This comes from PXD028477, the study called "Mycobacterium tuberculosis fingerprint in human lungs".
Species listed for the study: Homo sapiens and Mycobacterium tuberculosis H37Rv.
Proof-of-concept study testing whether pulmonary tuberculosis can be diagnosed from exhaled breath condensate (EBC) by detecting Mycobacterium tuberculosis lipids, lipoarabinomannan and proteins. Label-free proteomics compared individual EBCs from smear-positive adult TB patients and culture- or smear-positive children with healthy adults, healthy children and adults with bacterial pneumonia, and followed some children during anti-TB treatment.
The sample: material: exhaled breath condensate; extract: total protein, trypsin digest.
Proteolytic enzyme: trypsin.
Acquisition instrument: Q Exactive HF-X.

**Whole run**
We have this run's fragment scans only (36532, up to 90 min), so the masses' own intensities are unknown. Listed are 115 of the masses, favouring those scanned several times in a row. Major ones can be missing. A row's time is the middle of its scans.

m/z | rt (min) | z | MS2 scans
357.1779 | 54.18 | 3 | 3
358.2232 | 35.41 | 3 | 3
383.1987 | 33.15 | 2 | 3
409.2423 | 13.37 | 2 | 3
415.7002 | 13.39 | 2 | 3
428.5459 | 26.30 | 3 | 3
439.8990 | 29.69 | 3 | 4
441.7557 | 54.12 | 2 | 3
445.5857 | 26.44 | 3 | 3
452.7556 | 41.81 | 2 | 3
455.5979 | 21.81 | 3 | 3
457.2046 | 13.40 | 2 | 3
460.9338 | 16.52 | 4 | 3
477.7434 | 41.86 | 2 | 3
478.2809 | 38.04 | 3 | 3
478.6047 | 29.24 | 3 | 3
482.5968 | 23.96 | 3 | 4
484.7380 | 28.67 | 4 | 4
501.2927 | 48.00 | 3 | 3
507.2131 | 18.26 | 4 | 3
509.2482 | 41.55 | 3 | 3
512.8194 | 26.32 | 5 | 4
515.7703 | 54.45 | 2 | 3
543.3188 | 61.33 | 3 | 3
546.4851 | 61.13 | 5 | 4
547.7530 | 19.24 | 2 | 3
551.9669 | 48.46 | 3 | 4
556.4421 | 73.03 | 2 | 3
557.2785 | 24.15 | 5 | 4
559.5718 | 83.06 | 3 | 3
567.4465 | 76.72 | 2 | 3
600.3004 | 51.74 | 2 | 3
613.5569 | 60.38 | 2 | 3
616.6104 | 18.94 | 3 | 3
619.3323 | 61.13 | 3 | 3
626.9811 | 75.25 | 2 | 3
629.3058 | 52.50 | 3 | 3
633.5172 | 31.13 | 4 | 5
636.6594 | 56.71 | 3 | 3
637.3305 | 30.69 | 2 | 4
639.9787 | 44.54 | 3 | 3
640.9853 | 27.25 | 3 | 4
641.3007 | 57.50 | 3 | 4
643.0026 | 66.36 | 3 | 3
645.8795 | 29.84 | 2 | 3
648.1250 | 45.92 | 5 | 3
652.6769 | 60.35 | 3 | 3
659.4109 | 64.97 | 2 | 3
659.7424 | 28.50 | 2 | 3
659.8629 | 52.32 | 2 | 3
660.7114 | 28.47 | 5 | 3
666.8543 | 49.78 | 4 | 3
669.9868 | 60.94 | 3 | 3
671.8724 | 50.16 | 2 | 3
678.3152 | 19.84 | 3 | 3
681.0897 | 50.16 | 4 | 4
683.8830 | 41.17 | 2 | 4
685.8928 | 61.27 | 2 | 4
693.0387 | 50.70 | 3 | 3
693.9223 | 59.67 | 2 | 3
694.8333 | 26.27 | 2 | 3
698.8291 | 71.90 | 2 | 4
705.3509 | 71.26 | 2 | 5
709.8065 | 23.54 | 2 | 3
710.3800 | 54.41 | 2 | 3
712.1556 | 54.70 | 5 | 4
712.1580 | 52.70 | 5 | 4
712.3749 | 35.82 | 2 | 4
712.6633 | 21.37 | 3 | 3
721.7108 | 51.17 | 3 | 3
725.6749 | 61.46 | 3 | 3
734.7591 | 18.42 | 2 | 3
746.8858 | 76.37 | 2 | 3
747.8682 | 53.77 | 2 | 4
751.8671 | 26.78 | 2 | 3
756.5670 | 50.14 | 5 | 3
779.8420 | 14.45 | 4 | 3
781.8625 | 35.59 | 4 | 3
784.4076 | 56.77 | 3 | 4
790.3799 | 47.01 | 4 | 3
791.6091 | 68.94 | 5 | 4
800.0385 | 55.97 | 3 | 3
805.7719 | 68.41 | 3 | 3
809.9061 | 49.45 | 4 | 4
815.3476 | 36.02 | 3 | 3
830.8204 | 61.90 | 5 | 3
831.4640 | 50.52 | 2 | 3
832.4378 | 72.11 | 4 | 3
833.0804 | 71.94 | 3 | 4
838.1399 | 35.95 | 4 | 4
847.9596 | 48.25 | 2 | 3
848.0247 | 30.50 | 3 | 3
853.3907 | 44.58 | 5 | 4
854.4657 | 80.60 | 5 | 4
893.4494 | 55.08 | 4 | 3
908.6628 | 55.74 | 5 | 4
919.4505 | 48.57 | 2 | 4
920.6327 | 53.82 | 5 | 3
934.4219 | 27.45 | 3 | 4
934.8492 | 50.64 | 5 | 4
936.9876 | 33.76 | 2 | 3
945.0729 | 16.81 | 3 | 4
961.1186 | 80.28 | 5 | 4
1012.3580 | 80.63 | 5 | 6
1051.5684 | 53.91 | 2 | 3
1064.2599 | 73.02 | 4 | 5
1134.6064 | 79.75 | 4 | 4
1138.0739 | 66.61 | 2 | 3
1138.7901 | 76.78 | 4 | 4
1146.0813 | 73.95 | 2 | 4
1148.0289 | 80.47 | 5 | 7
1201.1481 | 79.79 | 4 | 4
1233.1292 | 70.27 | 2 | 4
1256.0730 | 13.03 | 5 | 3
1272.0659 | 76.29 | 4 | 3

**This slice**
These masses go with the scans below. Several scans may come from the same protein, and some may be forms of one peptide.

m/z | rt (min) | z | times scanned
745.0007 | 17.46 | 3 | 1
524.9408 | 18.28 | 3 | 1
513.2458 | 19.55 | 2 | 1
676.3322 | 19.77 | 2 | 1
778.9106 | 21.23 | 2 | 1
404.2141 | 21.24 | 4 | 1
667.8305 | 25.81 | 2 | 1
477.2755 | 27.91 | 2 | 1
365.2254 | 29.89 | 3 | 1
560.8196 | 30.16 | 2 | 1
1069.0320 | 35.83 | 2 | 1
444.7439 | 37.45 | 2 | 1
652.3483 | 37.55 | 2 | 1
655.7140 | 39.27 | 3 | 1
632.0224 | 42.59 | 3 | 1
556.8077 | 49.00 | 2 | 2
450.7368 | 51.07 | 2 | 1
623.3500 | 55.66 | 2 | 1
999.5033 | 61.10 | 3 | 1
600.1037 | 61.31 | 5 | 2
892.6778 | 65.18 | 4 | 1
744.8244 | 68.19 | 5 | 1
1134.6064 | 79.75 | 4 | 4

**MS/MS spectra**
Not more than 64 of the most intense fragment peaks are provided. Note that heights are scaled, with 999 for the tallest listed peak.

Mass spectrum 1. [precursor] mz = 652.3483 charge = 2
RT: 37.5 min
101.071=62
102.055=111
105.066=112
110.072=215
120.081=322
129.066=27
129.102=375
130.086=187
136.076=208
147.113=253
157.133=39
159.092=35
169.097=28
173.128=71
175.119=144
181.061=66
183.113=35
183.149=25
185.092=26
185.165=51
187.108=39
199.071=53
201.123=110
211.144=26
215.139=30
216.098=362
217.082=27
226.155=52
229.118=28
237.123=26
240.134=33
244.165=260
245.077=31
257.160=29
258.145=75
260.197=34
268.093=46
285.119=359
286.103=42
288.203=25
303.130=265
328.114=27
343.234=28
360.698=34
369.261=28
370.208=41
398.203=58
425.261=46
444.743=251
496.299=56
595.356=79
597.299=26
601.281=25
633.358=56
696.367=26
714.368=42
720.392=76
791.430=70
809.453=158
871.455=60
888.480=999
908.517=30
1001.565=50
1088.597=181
Assignment: SQSLPASHAHLR
Probability correct: 99%
Protein: Alpha-2-macroglobulin (A2M, P01023)
Peak labels: 101.071 -> immonium Q; 110.072 -> immonium H; 169.097 -> PA internal; 173.128 -> SL-CO internal; 175.119 -> y1; 183.113 -> SL-H2O internal; 183.149 -> LP-CO internal; 199.071 -> b2-NH3; 201.123 -> SL internal; 211.144 -> LP internal; 216.098 -> b2; 285.119 -> b3-H2O; 286.103 -> b3-NH3; 288.203 -> y2; 303.130 -> b3; 360.698 -> y6++; 398.203 -> b4-H2O; 425.261 -> y3; 444.743 -> y8++; 496.299 -> y4; 601.281 -> PASHAH internal; 633.358 -> y5; 720.392 -> y6; 791.430 -> y7; 871.455 -> y8-NH3; 888.480 -> y8; 1001.565 -> y9; 1088.597 -> y10

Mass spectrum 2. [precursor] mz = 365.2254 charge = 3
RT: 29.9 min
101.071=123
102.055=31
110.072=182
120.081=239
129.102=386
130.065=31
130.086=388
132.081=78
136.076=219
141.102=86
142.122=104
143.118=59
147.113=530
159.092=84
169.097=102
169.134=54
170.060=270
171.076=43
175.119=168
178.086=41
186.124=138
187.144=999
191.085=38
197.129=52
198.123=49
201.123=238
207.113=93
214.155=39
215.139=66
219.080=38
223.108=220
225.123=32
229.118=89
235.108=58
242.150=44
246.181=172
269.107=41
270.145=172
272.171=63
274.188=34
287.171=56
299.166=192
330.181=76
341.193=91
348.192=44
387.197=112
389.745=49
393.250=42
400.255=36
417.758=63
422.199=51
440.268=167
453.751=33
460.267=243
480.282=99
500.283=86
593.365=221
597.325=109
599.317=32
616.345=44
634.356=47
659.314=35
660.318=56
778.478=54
Assignment: TITK[Carbamidomethyl]LSFVK
Probability correct: 90%
Protein: Alpha-2-macroglobulin (A2M, P01023)
Peak labels: 120.081 -> immonium F; 129.102 -> y1-H2O; 130.086 -> y1-NH3; 147.113 -> y1; 187.144 -> a2; 197.129 -> y3++; 215.139 -> b2; 242.150 -> b4-H2O++; 246.181 -> y2; 330.181 -> LSF-H2O internal; 348.192 -> LSF internal; 389.745 -> y6++; 393.250 -> y3; 400.255 -> ITK[Carbamidomethyl] internal; 440.268 -> y7++; 480.282 -> y4; 593.365 -> y5; 778.478 -> y6

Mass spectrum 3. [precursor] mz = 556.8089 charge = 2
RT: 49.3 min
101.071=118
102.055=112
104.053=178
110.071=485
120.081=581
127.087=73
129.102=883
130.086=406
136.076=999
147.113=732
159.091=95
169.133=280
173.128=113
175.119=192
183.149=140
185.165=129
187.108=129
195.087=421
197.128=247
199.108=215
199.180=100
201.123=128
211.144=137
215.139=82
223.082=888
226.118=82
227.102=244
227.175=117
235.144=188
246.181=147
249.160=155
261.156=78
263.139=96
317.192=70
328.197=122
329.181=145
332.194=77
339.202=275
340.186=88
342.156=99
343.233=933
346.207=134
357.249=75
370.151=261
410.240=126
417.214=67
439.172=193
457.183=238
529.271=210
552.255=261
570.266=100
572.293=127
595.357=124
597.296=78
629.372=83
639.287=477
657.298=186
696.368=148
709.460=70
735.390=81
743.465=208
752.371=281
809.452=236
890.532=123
Assignment: [Formyl]-GHFSISIPVK
Probability correct: 90%
Protein: Alpha-2-macroglobulin (A2M, P01023)
Peak labels: 110.071 -> immonium H; 120.081 -> immonium F; 129.102 -> y1-H2O; 130.086 -> y1-NH3; 147.113 -> y1; 169.133 -> PV-CO internal; 173.128 -> SI-CO internal; 183.149 -> IP-CO internal; 195.087 -> a2; 197.128 -> PV internal; 201.123 -> SI internal; 211.144 -> IP internal; 223.082 -> b2; 246.181 -> y2; 342.156 -> a3; 343.233 -> y3; 370.151 -> b3; 439.172 -> b4-H2O; 457.183 -> b4; 552.255 -> b5-H2O; 570.266 -> b5; 639.287 -> b6-H2O; 657.298 -> b6; 743.465 -> y7; 752.371 -> b7-H2O; 890.532 -> y8

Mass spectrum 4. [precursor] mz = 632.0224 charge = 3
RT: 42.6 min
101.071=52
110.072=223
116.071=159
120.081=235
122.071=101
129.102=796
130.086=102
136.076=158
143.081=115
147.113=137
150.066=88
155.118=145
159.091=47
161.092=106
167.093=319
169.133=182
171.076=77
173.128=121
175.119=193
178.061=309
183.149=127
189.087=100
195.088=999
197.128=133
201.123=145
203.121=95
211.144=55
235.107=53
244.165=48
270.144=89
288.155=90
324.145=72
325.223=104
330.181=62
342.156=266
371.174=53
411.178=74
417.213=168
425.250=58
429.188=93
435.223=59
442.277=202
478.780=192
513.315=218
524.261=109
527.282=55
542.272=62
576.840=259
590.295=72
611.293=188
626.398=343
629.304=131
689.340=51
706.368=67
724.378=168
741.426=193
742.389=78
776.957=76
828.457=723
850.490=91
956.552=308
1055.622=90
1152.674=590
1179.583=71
Assignment: GHFSISIPVKSDIAPVAR
Probability correct: 99%
Protein: Alpha-2-macroglobulin (A2M, P01023)
Peak labels: 110.072 -> immonium H; 120.081 -> immonium F; 167.093 -> a2; 169.133 -> PV-CO internal; 173.128 -> SI-CO internal; 175.119 -> y1; 183.149 -> IP-CO internal; 195.088 -> b2; 197.128 -> PV internal; 201.123 -> SI internal; 211.144 -> IP internal; 235.107 -> FS internal; 270.144 -> SIS-H2O internal; 288.155 -> SIS internal; 324.145 -> b3-H2O; 325.223 -> PVK internal; 342.156 -> b3; 411.178 -> b4-H2O; 425.250 -> y4-NH3; 429.188 -> b4; 435.223 -> FSIS internal; 442.277 -> y4; 478.780 -> y9++; 513.315 -> y5; 524.261 -> b5-H2O; 527.282 -> PVKSD internal; 542.272 -> b5; 576.840 -> y11++; 611.293 -> b6-H2O; 626.398 -> y6; 629.304 -> b6; 724.378 -> b7-H2O; 741.426 -> y7; 742.389 -> b7; 776.957 -> y15++; 828.457 -> y8; 850.490 -> y16++; 956.552 -> y9; 1055.622 -> y10; 1152.674 -> y11

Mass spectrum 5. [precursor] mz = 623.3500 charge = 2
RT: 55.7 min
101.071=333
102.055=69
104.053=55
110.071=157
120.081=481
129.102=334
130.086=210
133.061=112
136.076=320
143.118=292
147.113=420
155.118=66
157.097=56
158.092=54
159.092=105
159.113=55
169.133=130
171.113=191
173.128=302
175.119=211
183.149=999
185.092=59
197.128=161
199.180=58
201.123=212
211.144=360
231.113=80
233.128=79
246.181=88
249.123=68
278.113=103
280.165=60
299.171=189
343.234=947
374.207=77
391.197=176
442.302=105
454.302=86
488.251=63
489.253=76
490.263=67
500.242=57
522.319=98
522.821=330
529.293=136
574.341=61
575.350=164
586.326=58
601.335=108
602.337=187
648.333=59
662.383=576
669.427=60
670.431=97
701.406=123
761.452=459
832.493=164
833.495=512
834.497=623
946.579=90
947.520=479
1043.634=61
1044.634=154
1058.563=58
Assignment: unidentified

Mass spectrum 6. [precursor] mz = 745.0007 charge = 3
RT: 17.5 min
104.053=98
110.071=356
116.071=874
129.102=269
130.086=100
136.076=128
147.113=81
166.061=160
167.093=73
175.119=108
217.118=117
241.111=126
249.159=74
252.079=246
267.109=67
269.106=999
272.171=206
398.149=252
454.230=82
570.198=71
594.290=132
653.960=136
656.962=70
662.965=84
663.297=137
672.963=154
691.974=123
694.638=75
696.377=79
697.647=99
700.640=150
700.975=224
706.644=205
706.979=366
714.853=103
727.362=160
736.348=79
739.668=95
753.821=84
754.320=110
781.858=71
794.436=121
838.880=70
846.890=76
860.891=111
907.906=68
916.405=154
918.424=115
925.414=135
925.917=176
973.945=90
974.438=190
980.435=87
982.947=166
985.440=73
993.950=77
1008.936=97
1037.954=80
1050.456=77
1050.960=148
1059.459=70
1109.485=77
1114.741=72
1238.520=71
Assignment: MHEGDEGPGHHHK[Carbamidomethyl]PGLGEGTP
Probability correct: 15%
Other candidates: MHEGDEGPGH[Carbamidomethyl]HHKPGLGEGTP 10%; MHEGDEGPGHH[Carbamidomethyl]HKPGLGEGTP 10%; MHEGDEGPGHHH[Carbamidomethyl]KPGLGEGTP 10%
Same sequence; the site is what is uncertain.
Protein: Protein S100-A9 (S100A9, P06702), if the peptide is right
Peak labels (best match): 104.053 -> immonium M; 110.071 -> immonium H; 116.071 -> y1; 217.118 -> y2; 241.111 -> a2; 267.109 -> HE internal; 269.106 -> b2; 398.149 -> b3; 454.230 -> PGLGE internal; 570.198 -> b5; 727.362 -> y8; 753.821 -> b13++; 754.320 -> b13++ isotope; 918.424 -> y18++; 973.945 -> y19-H2O++; 974.438 -> y19-NH3++; 980.435 -> b18++; 982.947 -> y19++; 1008.936 -> b19++; 1050.456 -> b20-H2O++; 1050.960 -> b20-NH3++; 1059.459 -> b20++

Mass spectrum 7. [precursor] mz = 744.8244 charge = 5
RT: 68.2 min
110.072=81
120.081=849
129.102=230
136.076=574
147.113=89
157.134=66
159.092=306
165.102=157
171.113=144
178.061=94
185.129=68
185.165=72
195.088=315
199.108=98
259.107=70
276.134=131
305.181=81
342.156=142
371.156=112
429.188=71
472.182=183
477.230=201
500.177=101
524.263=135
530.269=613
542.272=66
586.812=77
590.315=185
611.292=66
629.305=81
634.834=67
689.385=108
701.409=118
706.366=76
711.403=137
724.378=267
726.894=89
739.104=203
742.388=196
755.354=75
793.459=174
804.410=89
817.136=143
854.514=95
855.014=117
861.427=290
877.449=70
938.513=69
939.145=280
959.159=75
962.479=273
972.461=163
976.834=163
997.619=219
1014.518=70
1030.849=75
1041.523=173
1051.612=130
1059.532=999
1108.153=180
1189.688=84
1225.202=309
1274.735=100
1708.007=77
Against scan 4, this peptide measures about 1826.04 Da heavier. Recurring here: scan 4's b2, b3, b4, b5, b6 and b7.
Assignment: GHFSISIPVKSDIAPVARLLIYAVLPTGDVIGDSAK
Probability correct: 99%
Protein: Alpha-2-macroglobulin (A2M, P01023)
Peak labels: 110.072 -> immonium H; 120.081 -> immonium F; 129.102 -> y1-H2O; 136.076 -> immonium Y; 147.113 -> y1; 157.134 -> IA-CO internal; 171.113 -> VA internal; 185.129 -> IA internal; 195.088 -> b2; 199.108 -> PT internal; 305.181 -> y3; 342.156 -> b3; 371.156 -> PTGD internal; 429.188 -> b4; 477.230 -> y5; 524.263 -> b5-H2O; 530.269 -> y11++; 542.272 -> b5; 586.812 -> y12++; 590.315 -> y6; 611.292 -> b6-H2O; 629.305 -> b6; 634.834 -> b12++; 689.385 -> y7; 701.409 -> b20+++; 724.378 -> b7-H2O; 726.894 -> b14++; 739.104 -> b21+++; 742.388 -> b7; 793.459 -> b22+++; 804.410 -> y8; 817.136 -> b23+++; 861.427 -> y9; 938.513 -> b9; 962.479 -> y10; 1041.523 -> y11-H2O; 1051.612 -> b20++; 1059.532 -> y11; 1108.153 -> b21++; 1189.688 -> b22++; 1225.202 -> b23++; 1274.735 -> b24++

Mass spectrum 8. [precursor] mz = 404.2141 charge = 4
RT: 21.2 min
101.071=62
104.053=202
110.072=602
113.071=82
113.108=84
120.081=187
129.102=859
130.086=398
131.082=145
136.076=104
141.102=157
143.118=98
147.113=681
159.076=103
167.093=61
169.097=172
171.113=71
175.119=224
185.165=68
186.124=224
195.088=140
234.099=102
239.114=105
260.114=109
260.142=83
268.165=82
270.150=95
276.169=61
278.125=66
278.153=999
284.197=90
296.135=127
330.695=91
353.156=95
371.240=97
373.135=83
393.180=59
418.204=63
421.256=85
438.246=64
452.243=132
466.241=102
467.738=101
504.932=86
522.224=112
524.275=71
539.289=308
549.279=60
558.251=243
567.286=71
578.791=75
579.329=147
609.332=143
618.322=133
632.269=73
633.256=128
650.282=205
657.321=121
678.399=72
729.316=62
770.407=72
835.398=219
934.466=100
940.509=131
Assignment: TGTHGLLVK[Carbamidomethyl]QEDMK
Probability correct: 90%
Protein: Alpha-2-macroglobulin (A2M, P01023)
Peak labels: 101.071 -> immonium Q; 104.053 -> immonium M; 110.072 -> immonium H; 129.102 -> y1-H2O; 130.086 -> y1-NH3; 131.082 -> a2; 143.118 -> GL-CO internal; 147.113 -> y1; 159.076 -> b2; 167.093 -> HG-CO internal; 171.113 -> GL internal; 195.088 -> HG internal; 239.114 -> TH internal; 260.142 -> y2-H2O; 278.125 -> GTH-H2O internal; 278.153 -> y2; 284.197 -> GLL internal; 296.135 -> GTH internal; 353.156 -> GTHG internal; 373.135 -> QED internal; 393.180 -> y3; 418.204 -> y6++; 421.256 -> HGLL internal; 452.243 -> y11+++; 467.738 -> y7++; 504.932 -> y13+++; 522.224 -> y4; 524.275 -> y8++; 549.279 -> b6-H2O; 558.251 -> K[Carbamidomethyl]QED internal; 567.286 -> b6; 609.332 -> y10++; 632.269 -> y5-H2O; 633.256 -> y5-NH3; 650.282 -> y5; 835.398 -> y6; 934.466 -> y7

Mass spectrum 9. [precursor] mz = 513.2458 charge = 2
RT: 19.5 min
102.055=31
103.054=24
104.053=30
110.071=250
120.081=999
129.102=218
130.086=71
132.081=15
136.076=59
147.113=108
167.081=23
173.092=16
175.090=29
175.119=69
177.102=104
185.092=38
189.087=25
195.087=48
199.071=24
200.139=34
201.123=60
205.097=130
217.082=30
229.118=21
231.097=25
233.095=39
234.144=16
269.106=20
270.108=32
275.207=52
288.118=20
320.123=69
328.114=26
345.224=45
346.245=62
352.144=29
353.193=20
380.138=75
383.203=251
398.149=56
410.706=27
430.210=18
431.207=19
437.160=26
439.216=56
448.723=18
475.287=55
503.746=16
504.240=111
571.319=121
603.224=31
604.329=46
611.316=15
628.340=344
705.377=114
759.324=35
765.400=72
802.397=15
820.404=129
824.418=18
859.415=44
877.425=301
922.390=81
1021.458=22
Assignment: EMHGPEGLR
Probability correct: 99%
Protein: Alpha-2-macroglobulin (A2M, P01023)
Peak labels: 102.055 -> a1; 104.053 -> immonium M; 110.071 -> immonium H; 175.119 -> y1; 233.095 -> a2; 345.224 -> y3; 380.138 -> b3-H2O; 383.203 -> y7++; 398.149 -> b3; 437.160 -> b4-H2O; 448.723 -> y8++; 504.240 -> parent-H2O++; 571.319 -> y5; 611.316 -> y6-NH3; 628.340 -> y6; 765.400 -> y7

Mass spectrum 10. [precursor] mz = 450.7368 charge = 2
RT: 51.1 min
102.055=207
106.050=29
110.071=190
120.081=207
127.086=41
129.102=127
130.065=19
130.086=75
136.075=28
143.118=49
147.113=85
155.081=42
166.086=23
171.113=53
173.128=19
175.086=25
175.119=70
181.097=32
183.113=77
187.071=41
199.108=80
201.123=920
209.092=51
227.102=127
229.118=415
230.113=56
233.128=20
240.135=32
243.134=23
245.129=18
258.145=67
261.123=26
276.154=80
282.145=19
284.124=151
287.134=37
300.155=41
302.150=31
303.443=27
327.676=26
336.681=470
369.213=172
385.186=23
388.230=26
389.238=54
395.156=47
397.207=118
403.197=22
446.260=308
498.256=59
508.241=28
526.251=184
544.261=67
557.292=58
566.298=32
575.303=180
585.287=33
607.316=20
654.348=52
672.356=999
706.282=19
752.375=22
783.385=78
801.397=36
Assignment: VEPEGLEK
Probability correct: 99%
Protein: Alpha-2-macroglobulin (A2M, P01023)
Peak labels: 102.055 -> immonium E; 129.102 -> y1-H2O; 130.086 -> y1-NH3; 143.118 -> GL-CO internal; 147.113 -> y1; 171.113 -> GL internal; 187.071 -> EG internal; 199.108 -> EP-CO internal; 201.123 -> a2; 209.092 -> EP-H2O internal; 227.102 -> EP internal; 229.118 -> b2; 243.134 -> LE internal; 258.145 -> y2-H2O; 276.154 -> y2; 282.145 -> EGL-H2O internal; 284.124 -> PEG internal; 300.155 -> EGL internal; 327.676 -> y6-H2O++; 336.681 -> y6++; 389.238 -> y3; 397.207 -> PEGL internal; 446.260 -> y4; 526.251 -> PEGLE internal; 557.292 -> y5-H2O; 575.303 -> y5; 654.348 -> y6-H2O; 672.356 -> y6; 783.385 -> y7-H2O; 801.397 -> y7

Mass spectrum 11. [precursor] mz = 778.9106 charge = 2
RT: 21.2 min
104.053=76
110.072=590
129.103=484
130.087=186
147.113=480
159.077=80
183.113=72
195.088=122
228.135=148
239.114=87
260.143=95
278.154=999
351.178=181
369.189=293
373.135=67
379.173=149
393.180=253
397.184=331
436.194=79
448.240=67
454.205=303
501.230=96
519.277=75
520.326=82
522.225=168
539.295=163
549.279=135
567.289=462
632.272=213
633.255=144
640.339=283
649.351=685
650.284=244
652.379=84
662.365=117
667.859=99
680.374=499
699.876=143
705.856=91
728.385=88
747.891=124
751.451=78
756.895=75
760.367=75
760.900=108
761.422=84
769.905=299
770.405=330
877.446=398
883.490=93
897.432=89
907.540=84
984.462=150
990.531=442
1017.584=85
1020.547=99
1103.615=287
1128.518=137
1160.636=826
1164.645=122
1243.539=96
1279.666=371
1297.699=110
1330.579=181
Compared with scan 8, this peptide measures about 57.02 Da lighter. Shared peaks include that scan's b2, b6, y1, y2, y3, y4 and y5. Shifted by that mass: scan 8's y7 to 877.446.
Assignment: TGTHGLLVKQEDMK
Probability correct: 99%
Protein: Alpha-2-macroglobulin (A2M, P01023)
Peak labels: 104.053 -> immonium M; 110.072 -> immonium H; 129.103 -> y1-H2O; 130.087 -> y1-NH3; 147.113 -> y1; 159.077 -> b2; 195.088 -> HG internal; 239.114 -> TH internal; 260.143 -> y2-H2O; 278.154 -> y2; 369.189 -> a4; 373.135 -> QED internal; 379.173 -> b4-H2O; 393.180 -> y3; 397.184 -> b4; 436.194 -> b5-H2O; 454.205 -> b5; 501.230 -> KQED internal; 522.225 -> y4; 539.295 -> a6; 549.279 -> b6-H2O; 567.289 -> b6; 632.272 -> y5-H2O; 633.255 -> y5-NH3; 640.339 -> b12++; 649.351 -> y11++; 650.284 -> y5; 652.379 -> a7; 662.365 -> b7-H2O; 680.374 -> b7; 699.876 -> y12++; 705.856 -> b13++; 728.385 -> y13++; 760.367 -> y6-H2O; 769.905 -> parent-H2O++; 770.405 -> parent-H2O++ isotope; 877.446 -> y7; 907.540 -> b9; 990.531 -> y8; 1017.584 -> b10-H2O; 1103.615 -> y9; 1160.636 -> y10; 1164.645 -> b11; 1279.666 -> b12; 1297.699 -> y11

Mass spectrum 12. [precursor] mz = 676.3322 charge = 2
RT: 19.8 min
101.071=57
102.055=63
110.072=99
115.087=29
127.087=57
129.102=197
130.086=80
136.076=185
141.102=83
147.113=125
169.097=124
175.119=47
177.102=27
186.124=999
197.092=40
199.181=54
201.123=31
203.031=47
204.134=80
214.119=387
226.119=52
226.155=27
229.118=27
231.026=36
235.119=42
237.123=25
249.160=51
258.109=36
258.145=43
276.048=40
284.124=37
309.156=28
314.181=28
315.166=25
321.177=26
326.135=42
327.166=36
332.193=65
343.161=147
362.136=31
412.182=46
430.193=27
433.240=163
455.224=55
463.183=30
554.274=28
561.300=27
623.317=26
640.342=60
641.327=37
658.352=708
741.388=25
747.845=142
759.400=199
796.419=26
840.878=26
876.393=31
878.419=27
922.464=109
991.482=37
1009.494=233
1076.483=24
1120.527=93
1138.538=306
Assignment: NVESYTPQTQGK
Probability correct: 90%
Protein: Complement component C8 beta chain (C8B, P07358)
Peak labels: 101.071 -> immonium Q; 102.055 -> immonium E; 129.102 -> y1-H2O; 130.086 -> y1-NH3; 136.076 -> immonium Y; 147.113 -> y1; 186.124 -> a2; 197.092 -> b2-NH3; 201.123 -> VE-CO internal; 204.134 -> y2; 214.119 -> b2; 226.119 -> PQ internal; 229.118 -> VE internal; 309.156 -> TPQ-H2O internal; 314.181 -> y3-H2O; 315.166 -> a3; 326.135 -> b3-NH3; 327.166 -> TPQ internal; 332.193 -> y3; 343.161 -> b3; 412.182 -> b4-H2O; 430.193 -> b4; 433.240 -> y4; 455.224 -> PQTQ internal; 561.300 -> y5; 640.342 -> y6-H2O; 641.327 -> y6-NH3; 658.352 -> y6; 741.388 -> y7-H2O; 759.400 -> y7; 922.464 -> y8; 991.482 -> y9-H2O; 1009.494 -> y9; 1120.527 -> y10-H2O; 1138.538 -> y10

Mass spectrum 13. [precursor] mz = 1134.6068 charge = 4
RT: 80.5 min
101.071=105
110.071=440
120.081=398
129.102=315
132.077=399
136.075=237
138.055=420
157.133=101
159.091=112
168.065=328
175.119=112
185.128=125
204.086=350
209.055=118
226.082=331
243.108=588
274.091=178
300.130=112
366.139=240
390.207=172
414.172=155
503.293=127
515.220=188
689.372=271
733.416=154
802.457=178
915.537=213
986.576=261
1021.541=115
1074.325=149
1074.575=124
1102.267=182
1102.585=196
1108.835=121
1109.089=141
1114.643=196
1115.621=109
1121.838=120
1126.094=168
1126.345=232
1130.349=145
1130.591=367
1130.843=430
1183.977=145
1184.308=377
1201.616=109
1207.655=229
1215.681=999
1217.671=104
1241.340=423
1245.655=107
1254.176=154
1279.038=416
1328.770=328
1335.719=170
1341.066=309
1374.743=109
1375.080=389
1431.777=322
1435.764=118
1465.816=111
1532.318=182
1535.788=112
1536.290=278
Assignment: NQGNTWLTAFVLKTFAQARAYIFIDEAHITQALIWLSQR
Probability correct: 99%
Protein: Alpha-2-macroglobulin (A2M, P01023)
Peak labels: 101.071 -> immonium Q; 110.071 -> immonium H; 120.081 -> immonium F; 136.075 -> immonium Y; 157.133 -> AL-CO internal; 159.091 -> immonium W; 175.119 -> y1; 185.128 -> AL internal; 226.082 -> b2-NH3; 243.108 -> b2; 300.130 -> b3; 390.207 -> y3; 414.172 -> b4; 503.293 -> y4; 515.220 -> b5; 689.372 -> y5; 733.416 -> y12++; 802.457 -> y6; 915.537 -> y7; 986.576 -> y8; 1021.541 -> y26+++; 1074.575 -> b19++; 1114.643 -> y9; 1130.349 -> parent-NH3++++; 1130.591 -> parent-NH3++++ isotope; 1130.843 -> parent-NH3++++ 2nd isotope; 1183.977 -> y30+++; 1184.308 -> y30+++ isotope; 1207.655 -> y31+++; 1215.681 -> y10; 1241.340 -> y32+++; 1279.038 -> y33+++; 1328.770 -> y11; 1341.066 -> y34+++; 1374.743 -> y35+++; 1375.080 -> y35+++ isotope; 1431.777 -> y37+++; 1435.764 -> b25++; 1465.816 -> y12; 1535.788 -> b27++; 1536.290 -> b27++ isotope

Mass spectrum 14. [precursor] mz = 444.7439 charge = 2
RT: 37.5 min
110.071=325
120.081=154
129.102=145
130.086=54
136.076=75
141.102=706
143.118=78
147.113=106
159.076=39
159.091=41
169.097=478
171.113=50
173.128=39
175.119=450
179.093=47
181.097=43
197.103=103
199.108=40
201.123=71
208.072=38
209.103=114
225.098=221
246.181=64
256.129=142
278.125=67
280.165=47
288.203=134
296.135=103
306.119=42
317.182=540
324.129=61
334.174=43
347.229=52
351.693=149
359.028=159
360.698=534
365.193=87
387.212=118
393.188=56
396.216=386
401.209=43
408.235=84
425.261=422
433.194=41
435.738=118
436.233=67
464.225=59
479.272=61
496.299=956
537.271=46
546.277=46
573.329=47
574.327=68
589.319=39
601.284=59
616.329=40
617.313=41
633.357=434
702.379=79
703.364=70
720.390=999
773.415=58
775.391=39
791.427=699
Compared with scan 1, this peptide measures about 415.21 Da lighter. The peaks in common include scan 1's y1, y2, y3, y4, y5, y6, y6++ and y7.
Assignment: PASHAHLR
Probability correct: 99%
Protein: Alpha-2-macroglobulin (A2M, P01023)
Peak labels: 110.071 -> immonium H; 141.102 -> a2; 159.076 -> AS internal; 169.097 -> b2; 175.119 -> y1; 197.103 -> SH-CO internal; 209.103 -> HA internal; 225.098 -> SH internal; 256.129 -> b3; 278.125 -> ASH-H2O internal; 288.203 -> y2; 296.135 -> ASH internal; 317.182 -> y5++; 351.693 -> y6-H2O++; 360.698 -> y6++; 365.193 -> a4; 387.212 -> y7-H2O++; 393.188 -> b4; 396.216 -> y7++; 408.235 -> y3-NH3; 425.261 -> y3; 433.194 -> SHAH internal; 435.738 -> parent-H2O++; 436.233 -> parent-NH3++; 464.225 -> b5; 479.272 -> y4-NH3; 496.299 -> y4; 601.284 -> b6; 616.329 -> y5-NH3; 633.357 -> y5; 702.379 -> y6-H2O; 703.364 -> y6-NH3; 720.390 -> y6; 773.415 -> y7-H2O; 791.427 -> y7

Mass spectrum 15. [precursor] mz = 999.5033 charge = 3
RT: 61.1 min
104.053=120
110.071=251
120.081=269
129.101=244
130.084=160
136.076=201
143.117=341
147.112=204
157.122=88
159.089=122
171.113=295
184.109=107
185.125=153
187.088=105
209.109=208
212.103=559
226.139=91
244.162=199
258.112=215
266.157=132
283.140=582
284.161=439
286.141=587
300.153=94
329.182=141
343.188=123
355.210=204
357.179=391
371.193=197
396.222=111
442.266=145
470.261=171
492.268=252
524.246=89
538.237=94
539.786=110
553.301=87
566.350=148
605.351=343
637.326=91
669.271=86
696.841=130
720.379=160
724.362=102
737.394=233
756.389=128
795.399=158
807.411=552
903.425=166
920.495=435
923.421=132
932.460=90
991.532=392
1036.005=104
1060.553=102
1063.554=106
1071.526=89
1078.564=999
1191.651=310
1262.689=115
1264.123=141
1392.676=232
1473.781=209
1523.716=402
Assignment: VADALTNAVAHVDDMPNALSALSDLHAHK
Probability correct: 99%
Protein: Hemoglobin subunit alpha (HBA1, P69905) (or a close relative)
Peak labels: 104.053 -> immonium M; 110.071 -> immonium H; 129.101 -> y1-H2O; 130.084 -> y1-NH3; 143.117 -> a2; 147.112 -> y1; 171.113 -> b2; 184.109 -> PN-CO internal; 212.103 -> PN internal; 283.140 -> PNA internal; 286.141 -> b3; 300.153 -> DAL internal; 329.182 -> a4; 355.210 -> y3; 357.179 -> b4; 371.193 -> ADAL internal; 396.222 -> PNAL internal; 442.266 -> a5; 470.261 -> b5; 492.268 -> y4; 539.786 -> y10++; 553.301 -> b6-H2O; 605.351 -> y5; 696.841 -> b14++; 720.379 -> y6; 737.394 -> y14++; 756.389 -> b8; 807.411 -> y7; 903.425 -> b18++; 920.495 -> y8; 991.532 -> y9; 1036.005 -> y19++; 1060.553 -> y10-H2O; 1063.554 -> b11; 1071.526 -> y20++; 1078.564 -> y10; 1191.651 -> y11; 1262.689 -> y12; 1264.123 -> y24++; 1392.676 -> b14; 1473.781 -> y14; 1523.716 -> b15

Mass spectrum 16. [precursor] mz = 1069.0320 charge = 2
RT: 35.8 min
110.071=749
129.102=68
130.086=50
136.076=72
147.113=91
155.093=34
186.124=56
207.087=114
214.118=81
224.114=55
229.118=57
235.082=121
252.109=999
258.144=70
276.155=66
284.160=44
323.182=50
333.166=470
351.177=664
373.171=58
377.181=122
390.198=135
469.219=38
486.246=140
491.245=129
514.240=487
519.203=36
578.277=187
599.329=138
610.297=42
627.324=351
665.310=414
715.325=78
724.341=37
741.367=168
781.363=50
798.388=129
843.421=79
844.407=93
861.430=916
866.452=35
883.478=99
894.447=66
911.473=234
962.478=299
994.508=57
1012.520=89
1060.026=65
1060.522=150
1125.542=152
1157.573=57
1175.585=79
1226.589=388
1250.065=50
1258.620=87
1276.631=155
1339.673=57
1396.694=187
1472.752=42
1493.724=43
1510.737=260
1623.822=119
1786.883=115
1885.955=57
Assignment: HNVYINGITYTPVSSTNEK
Probability correct: 99%
Protein: Alpha-2-macroglobulin (A2M, P01023)
Peak labels: 110.071 -> immonium H; 129.102 -> y1-H2O; 130.086 -> y1-NH3; 136.076 -> immonium Y; 147.113 -> y1; 186.124 -> NV-CO internal; 214.118 -> NV internal; 224.114 -> a2; 235.082 -> b2-NH3; 252.109 -> b2; 258.144 -> y2-H2O; 276.155 -> y2; 284.160 -> PVS internal; 323.182 -> a3; 333.166 -> b3-H2O; 351.177 -> b3; 373.171 -> y3-NH3; 377.181 -> NVY internal; 390.198 -> y3; 486.246 -> a4; 491.245 -> y4; 514.240 -> b4; 578.277 -> y5; 599.329 -> a5; 610.297 -> b5-NH3; 627.324 -> b5; 665.310 -> y6; 724.341 -> b6-NH3; 741.367 -> b6; 781.363 -> b7-NH3; 798.388 -> b7; 843.421 -> y8-H2O; 844.407 -> y8-NH3; 861.430 -> y8; 883.478 -> a8; 894.447 -> b8-NH3; 911.473 -> b8; 962.478 -> y9; 994.508 -> b9-H2O; 1012.520 -> b9; 1060.026 -> parent-H2O++; 1060.522 -> parent-NH3++; 1125.542 -> y10; 1157.573 -> b10-H2O; 1175.585 -> b10; 1226.589 -> y11; 1258.620 -> b11-H2O; 1276.631 -> b11; 1339.673 -> y12; 1396.694 -> y13; 1472.752 -> b13; 1510.737 -> y14; 1623.822 -> y15; 1786.883 -> y16; 1885.955 -> y17

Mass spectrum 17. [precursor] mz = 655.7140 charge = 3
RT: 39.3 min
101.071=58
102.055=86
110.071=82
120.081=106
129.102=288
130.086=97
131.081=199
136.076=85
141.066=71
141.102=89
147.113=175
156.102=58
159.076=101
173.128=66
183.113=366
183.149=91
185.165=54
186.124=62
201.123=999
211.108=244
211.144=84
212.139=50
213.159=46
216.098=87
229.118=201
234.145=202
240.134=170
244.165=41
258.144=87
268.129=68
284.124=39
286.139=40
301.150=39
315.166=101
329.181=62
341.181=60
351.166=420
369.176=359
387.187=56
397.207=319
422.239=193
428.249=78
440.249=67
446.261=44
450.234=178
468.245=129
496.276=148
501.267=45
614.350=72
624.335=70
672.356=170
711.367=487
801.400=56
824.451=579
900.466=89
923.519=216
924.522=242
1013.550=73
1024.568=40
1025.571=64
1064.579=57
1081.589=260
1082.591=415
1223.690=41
Assignment: K[Carbamidomethyl]DTVIKPLLVEPEGLEK
Probability correct: 40%
Protein: Alpha-2-macroglobulin (A2M, P01023), if the peptide is right
Peak labels: 102.055 -> immonium E; 129.102 -> y1-H2O; 130.086 -> y1-NH3; 147.113 -> y1; 258.144 -> y2-H2O; 284.124 -> b2-NH3; 301.150 -> b2; 428.249 -> y4-H2O; 446.261 -> y4; 501.267 -> b4; 614.350 -> b5; 672.356 -> y6; 801.400 -> y7; 900.466 -> y8; 1013.550 -> y9; 1223.690 -> y11

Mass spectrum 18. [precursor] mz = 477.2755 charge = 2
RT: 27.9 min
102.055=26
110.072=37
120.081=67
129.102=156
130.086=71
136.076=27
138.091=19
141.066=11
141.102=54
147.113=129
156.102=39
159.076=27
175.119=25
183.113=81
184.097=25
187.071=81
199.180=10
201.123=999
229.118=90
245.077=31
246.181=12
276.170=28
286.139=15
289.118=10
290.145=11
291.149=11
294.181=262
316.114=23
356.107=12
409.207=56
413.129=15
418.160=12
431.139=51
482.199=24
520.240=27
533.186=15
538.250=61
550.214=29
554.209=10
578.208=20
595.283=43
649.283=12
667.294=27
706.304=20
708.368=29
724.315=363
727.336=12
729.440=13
Assignment: [Formyl]-TGTHGLLVK
Probability correct: 30%
Protein: Alpha-2-macroglobulin (A2M, P01023), if the peptide is right
Peak labels: 102.055 -> a1; 110.072 -> immonium H; 129.102 -> y1-H2O; 130.086 -> y1-NH3; 147.113 -> y1; 159.076 -> a2; 187.071 -> b2; 246.181 -> y2; 482.199 -> b5; 595.283 -> b6; 708.368 -> b7

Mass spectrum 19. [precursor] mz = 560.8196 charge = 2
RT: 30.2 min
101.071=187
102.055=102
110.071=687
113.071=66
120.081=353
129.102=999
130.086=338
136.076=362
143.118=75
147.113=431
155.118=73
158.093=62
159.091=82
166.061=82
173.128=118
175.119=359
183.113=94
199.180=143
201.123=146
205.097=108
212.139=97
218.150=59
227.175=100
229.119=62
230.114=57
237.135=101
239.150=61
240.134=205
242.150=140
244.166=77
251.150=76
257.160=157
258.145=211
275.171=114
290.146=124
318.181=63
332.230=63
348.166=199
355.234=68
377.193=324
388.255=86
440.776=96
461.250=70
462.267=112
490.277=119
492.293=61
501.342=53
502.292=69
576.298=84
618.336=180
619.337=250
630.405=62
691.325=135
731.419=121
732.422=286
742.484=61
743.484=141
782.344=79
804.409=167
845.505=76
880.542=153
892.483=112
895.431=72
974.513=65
Assignment: no confident match

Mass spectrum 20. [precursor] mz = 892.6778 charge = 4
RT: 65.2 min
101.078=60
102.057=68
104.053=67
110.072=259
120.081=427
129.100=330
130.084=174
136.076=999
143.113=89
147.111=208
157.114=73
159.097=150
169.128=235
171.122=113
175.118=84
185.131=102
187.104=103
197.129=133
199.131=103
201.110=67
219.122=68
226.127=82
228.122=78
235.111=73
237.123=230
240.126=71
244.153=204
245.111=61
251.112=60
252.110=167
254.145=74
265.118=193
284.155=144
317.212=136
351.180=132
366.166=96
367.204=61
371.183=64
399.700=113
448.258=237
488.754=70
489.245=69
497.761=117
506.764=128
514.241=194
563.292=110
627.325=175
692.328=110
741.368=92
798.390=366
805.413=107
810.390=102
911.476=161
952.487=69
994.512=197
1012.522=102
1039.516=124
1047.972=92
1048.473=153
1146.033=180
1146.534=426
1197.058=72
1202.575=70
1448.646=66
Assignment: HNVYINGITYTPVSSTNEKDMYSFLEDMGLK selected as M+1
Probability correct: 85%
Protein: Alpha-2-macroglobulin (A2M, P01023)
Peak labels: 104.053 -> immonium M; 110.072 -> immonium H; 120.081 -> immonium F; 130.084 -> y1-NH3; 136.076 -> immonium Y; 147.111 -> y1; 197.129 -> PV internal; 237.123 -> TY-CO internal; 252.110 -> b2; 265.118 -> TY internal; 351.180 -> b3; 366.166 -> TYT internal; 371.183 -> b6++; 399.700 -> b7++; 448.258 -> y4; 497.761 -> b9-H2O++; 506.764 -> b9++; 514.241 -> b4; 563.292 -> y5; 627.325 -> b5; 692.328 -> y6; 741.368 -> b6; 798.390 -> b7; 805.413 -> y7; 911.476 -> b8; 952.487 -> y8; 994.512 -> b9-H2O; 1012.522 -> b9; 1039.516 -> y9; 1047.972 -> y18++; 1048.473 -> y18++ isotope; 1146.033 -> y20++; 1146.534 -> y20++ isotope; 1202.575 -> y10; 1448.646 -> y12

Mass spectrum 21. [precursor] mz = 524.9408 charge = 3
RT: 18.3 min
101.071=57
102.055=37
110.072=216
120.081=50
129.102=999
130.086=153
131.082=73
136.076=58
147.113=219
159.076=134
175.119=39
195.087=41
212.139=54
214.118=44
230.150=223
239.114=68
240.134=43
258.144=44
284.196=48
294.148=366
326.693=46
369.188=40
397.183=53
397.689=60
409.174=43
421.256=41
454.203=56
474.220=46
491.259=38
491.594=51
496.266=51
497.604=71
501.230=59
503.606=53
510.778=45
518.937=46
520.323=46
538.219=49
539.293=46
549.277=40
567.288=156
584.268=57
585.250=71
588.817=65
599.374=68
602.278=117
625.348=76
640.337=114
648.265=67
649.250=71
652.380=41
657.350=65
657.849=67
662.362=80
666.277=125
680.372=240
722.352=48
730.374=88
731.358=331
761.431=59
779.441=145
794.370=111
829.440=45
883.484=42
Relative to scan 11, the neutral mass is about 15.99 Da heavier. Shared peaks include that scan's b2, b4, b5, b6, b7, b12++ and y1. Shifted by that mass, divided by the ion's charge: that scan's y2 to 294.148, y3 to 409.174, y4 to 538.219, y5 to 666.277, y11++ to 657.350.
Assignment: TGTHGLLVKQEDM[Oxidation]K
Probability correct: 99%
Protein: Alpha-2-macroglobulin (A2M, P01023)
Peak labels: 101.071 -> immonium Q; 102.055 -> immonium E; 110.072 -> immonium H; 129.102 -> y1-H2O; 130.086 -> y1-NH3; 131.082 -> a2; 147.113 -> y1; 159.076 -> b2; 195.087 -> HG internal; 230.150 -> y2-CH4SO; 239.114 -> TH internal; 284.196 -> GLL internal; 294.148 -> y2; 369.188 -> a4; 397.183 -> b4; 397.689 -> y6++; 409.174 -> y3; 421.256 -> HGLL internal; 454.203 -> b5; 474.220 -> y4-CH4SO; 491.259 -> y13+++; 491.594 -> y13+++ isotope; 501.230 -> KQED internal; 503.606 -> parent-CH4SO+++; 518.937 -> parent-H2O+++; 538.219 -> y4; 539.293 -> a6; 549.277 -> b6-H2O; 567.288 -> b6; 588.817 -> y10++; 602.278 -> y5-CH4SO; 625.348 -> y11-CH4SO++; 640.337 -> b12++; 648.265 -> y5-H2O; 649.250 -> y5-NH3; 652.380 -> a7; 657.350 -> y11++; 657.849 -> y11++ isotope; 662.362 -> b7-H2O; 666.277 -> y5; 680.372 -> b7; 730.374 -> y6-CH4SO; 761.431 -> b8-H2O; 779.441 -> b8; 794.370 -> y6; 829.440 -> y7-CH4SO

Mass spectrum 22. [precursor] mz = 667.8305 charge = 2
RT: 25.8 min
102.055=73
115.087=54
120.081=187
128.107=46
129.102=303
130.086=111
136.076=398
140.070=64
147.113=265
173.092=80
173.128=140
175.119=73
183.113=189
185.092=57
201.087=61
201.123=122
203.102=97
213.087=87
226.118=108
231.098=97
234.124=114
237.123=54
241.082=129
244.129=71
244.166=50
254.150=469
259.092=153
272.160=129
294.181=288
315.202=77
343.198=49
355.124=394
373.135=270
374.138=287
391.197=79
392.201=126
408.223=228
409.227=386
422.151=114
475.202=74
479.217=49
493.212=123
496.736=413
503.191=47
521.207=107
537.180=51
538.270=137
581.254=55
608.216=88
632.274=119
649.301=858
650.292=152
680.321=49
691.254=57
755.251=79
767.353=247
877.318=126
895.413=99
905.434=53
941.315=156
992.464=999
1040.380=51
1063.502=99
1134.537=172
Assignment: VTAAPQSVC[Cysteinyl]ALR
Probability correct: 85%
Protein: Alpha-2-macroglobulin (A2M, P01023)
Peak labels: 173.128 -> a2; 175.119 -> y1; 183.113 -> b2-H2O; 201.123 -> b2; 226.118 -> TAA-H2O internal; 244.129 -> TAA internal; 244.166 -> a3; 254.150 -> b3-H2O; 272.160 -> b3; 315.202 -> a4; 343.198 -> b4; 496.736 -> y8++; 537.180 -> QSVC[Cysteinyl] internal; 581.254 -> y4; 680.321 -> y5; 767.353 -> y6; 895.413 -> y7; 992.464 -> y8; 1063.502 -> y9; 1134.537 -> y10

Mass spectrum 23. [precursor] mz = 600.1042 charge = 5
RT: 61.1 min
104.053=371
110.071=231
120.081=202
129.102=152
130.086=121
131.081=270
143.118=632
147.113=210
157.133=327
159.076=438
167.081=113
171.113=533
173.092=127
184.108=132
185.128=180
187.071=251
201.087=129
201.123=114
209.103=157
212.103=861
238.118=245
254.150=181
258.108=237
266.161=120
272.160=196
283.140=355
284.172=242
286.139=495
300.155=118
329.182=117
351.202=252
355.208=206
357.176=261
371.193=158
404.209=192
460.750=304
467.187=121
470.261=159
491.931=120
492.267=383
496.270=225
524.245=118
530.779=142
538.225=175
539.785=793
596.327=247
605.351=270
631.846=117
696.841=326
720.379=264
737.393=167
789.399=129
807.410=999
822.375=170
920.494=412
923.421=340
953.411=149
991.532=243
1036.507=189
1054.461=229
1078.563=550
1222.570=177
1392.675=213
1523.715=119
The same neutral mass as scan 15, in a different charge state and at about the same time. Shared peaks include that scan's y5, y6, y7, y8, y9, y10, y10++ and y14++.
Assignment: VADALTNAVAHVDDMPNALSALSDLHAHK
Probability correct: 99%
Protein: Hemoglobin subunit alpha (HBA1, P69905) (or a close relative)
Peak labels: 104.053 -> immonium M; 110.071 -> immonium H; 129.102 -> y1-H2O; 130.086 -> y1-NH3; 131.081 -> SA-CO internal; 143.118 -> a2; 147.113 -> y1; 157.133 -> AL-CO internal; 159.076 -> SA internal; 171.113 -> b2; 184.108 -> PN-CO internal; 185.128 -> AL internal; 187.071 -> AD internal; 201.123 -> LS internal; 209.103 -> AH internal; 212.103 -> PN internal; 254.150 -> ALS-H2O internal; 258.108 -> ADA internal; 266.161 -> y2-H2O; 272.160 -> ALS internal; 283.140 -> PNA internal; 284.172 -> y2; 286.139 -> b3; 300.155 -> DAL internal; 329.182 -> a4; 355.208 -> y3; 357.176 -> b4; 371.193 -> ADAL internal; 404.209 -> y7++; 460.750 -> y8++; 467.187 -> HVDD internal; 470.261 -> b5; 491.931 -> y14+++; 492.267 -> y4; 496.270 -> y9++; 530.779 -> y10-H2O++; 539.785 -> y10++; 596.327 -> y11++; 605.351 -> y5; 631.846 -> y12++; 696.841 -> b14++; 720.379 -> y6; 737.393 -> y14++; 789.399 -> y7-H2O; 807.410 -> y7; 920.494 -> y8; 991.532 -> y9; 1078.563 -> y10; 1392.675 -> b14; 1523.715 -> b15

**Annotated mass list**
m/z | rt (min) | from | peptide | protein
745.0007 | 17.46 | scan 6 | MHEGDEGPGHHHK[Carbamidomethyl]PGLGEGTP (only a guess) | S100A9, if the peptide is right
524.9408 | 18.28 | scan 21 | TGTHGLLVKQEDM[Oxidation]K | A2M
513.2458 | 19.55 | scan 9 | EMHGPEGLR | A2M
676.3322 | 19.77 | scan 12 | NVESYTPQTQGK | C8B
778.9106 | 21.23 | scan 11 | TGTHGLLVKQEDMK | A2M
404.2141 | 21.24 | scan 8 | TGTHGLLVK[Carbamidomethyl]QEDMK | A2M
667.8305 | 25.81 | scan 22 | VTAAPQSVC[Cysteinyl]ALR | A2M
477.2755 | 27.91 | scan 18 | [Formyl]-TGTHGLLVK (only a guess) | A2M, if the peptide is right
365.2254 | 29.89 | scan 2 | TITK[Carbamidomethyl]LSFVK | A2M
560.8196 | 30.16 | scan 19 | unassigned | -
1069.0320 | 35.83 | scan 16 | HNVYINGITYTPVSSTNEK | A2M
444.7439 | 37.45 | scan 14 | PASHAHLR | A2M
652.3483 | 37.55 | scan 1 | SQSLPASHAHLR | A2M
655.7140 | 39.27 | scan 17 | K[Carbamidomethyl]DTVIKPLLVEPEGLEK (only a guess) | A2M, if the peptide is right
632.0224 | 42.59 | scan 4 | GHFSISIPVKSDIAPVAR | A2M
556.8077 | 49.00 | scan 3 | [Formyl]-GHFSISIPVK | A2M
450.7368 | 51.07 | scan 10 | VEPEGLEK | A2M
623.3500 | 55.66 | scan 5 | unassigned | -
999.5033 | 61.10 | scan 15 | VADALTNAVAHVDDMPNALSALSDLHAHK | HBA1 (or a close relative)
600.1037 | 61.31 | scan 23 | VADALTNAVAHVDDMPNALSALSDLHAHK | HBA1 (or a close relative)
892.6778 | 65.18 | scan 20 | HNVYINGITYTPVSSTNEKDMYSFLEDMGLK selected as M+1 | A2M
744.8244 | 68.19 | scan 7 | GHFSISIPVKSDIAPVARLLIYAVLPTGDVIGDSAK | A2M
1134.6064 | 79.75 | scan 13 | NQGNTWLTAFVLKTFAQARAYIFIDEAHITQALIWLSQR | A2M

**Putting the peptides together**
- Scans 1, 2, 3, 4, 7, 8, 9, 10, 11, 13, 14, 16, 20, 21 and 22: 13 peptides of Alpha-2-macroglobulin (A2M, P01023). These scans cover residues 346-354, 508-557, 575-598, 646-676, 696-704, 905-912 and 1035-1073 of its 1474 residues. Scans 17 and 18 may belong here too.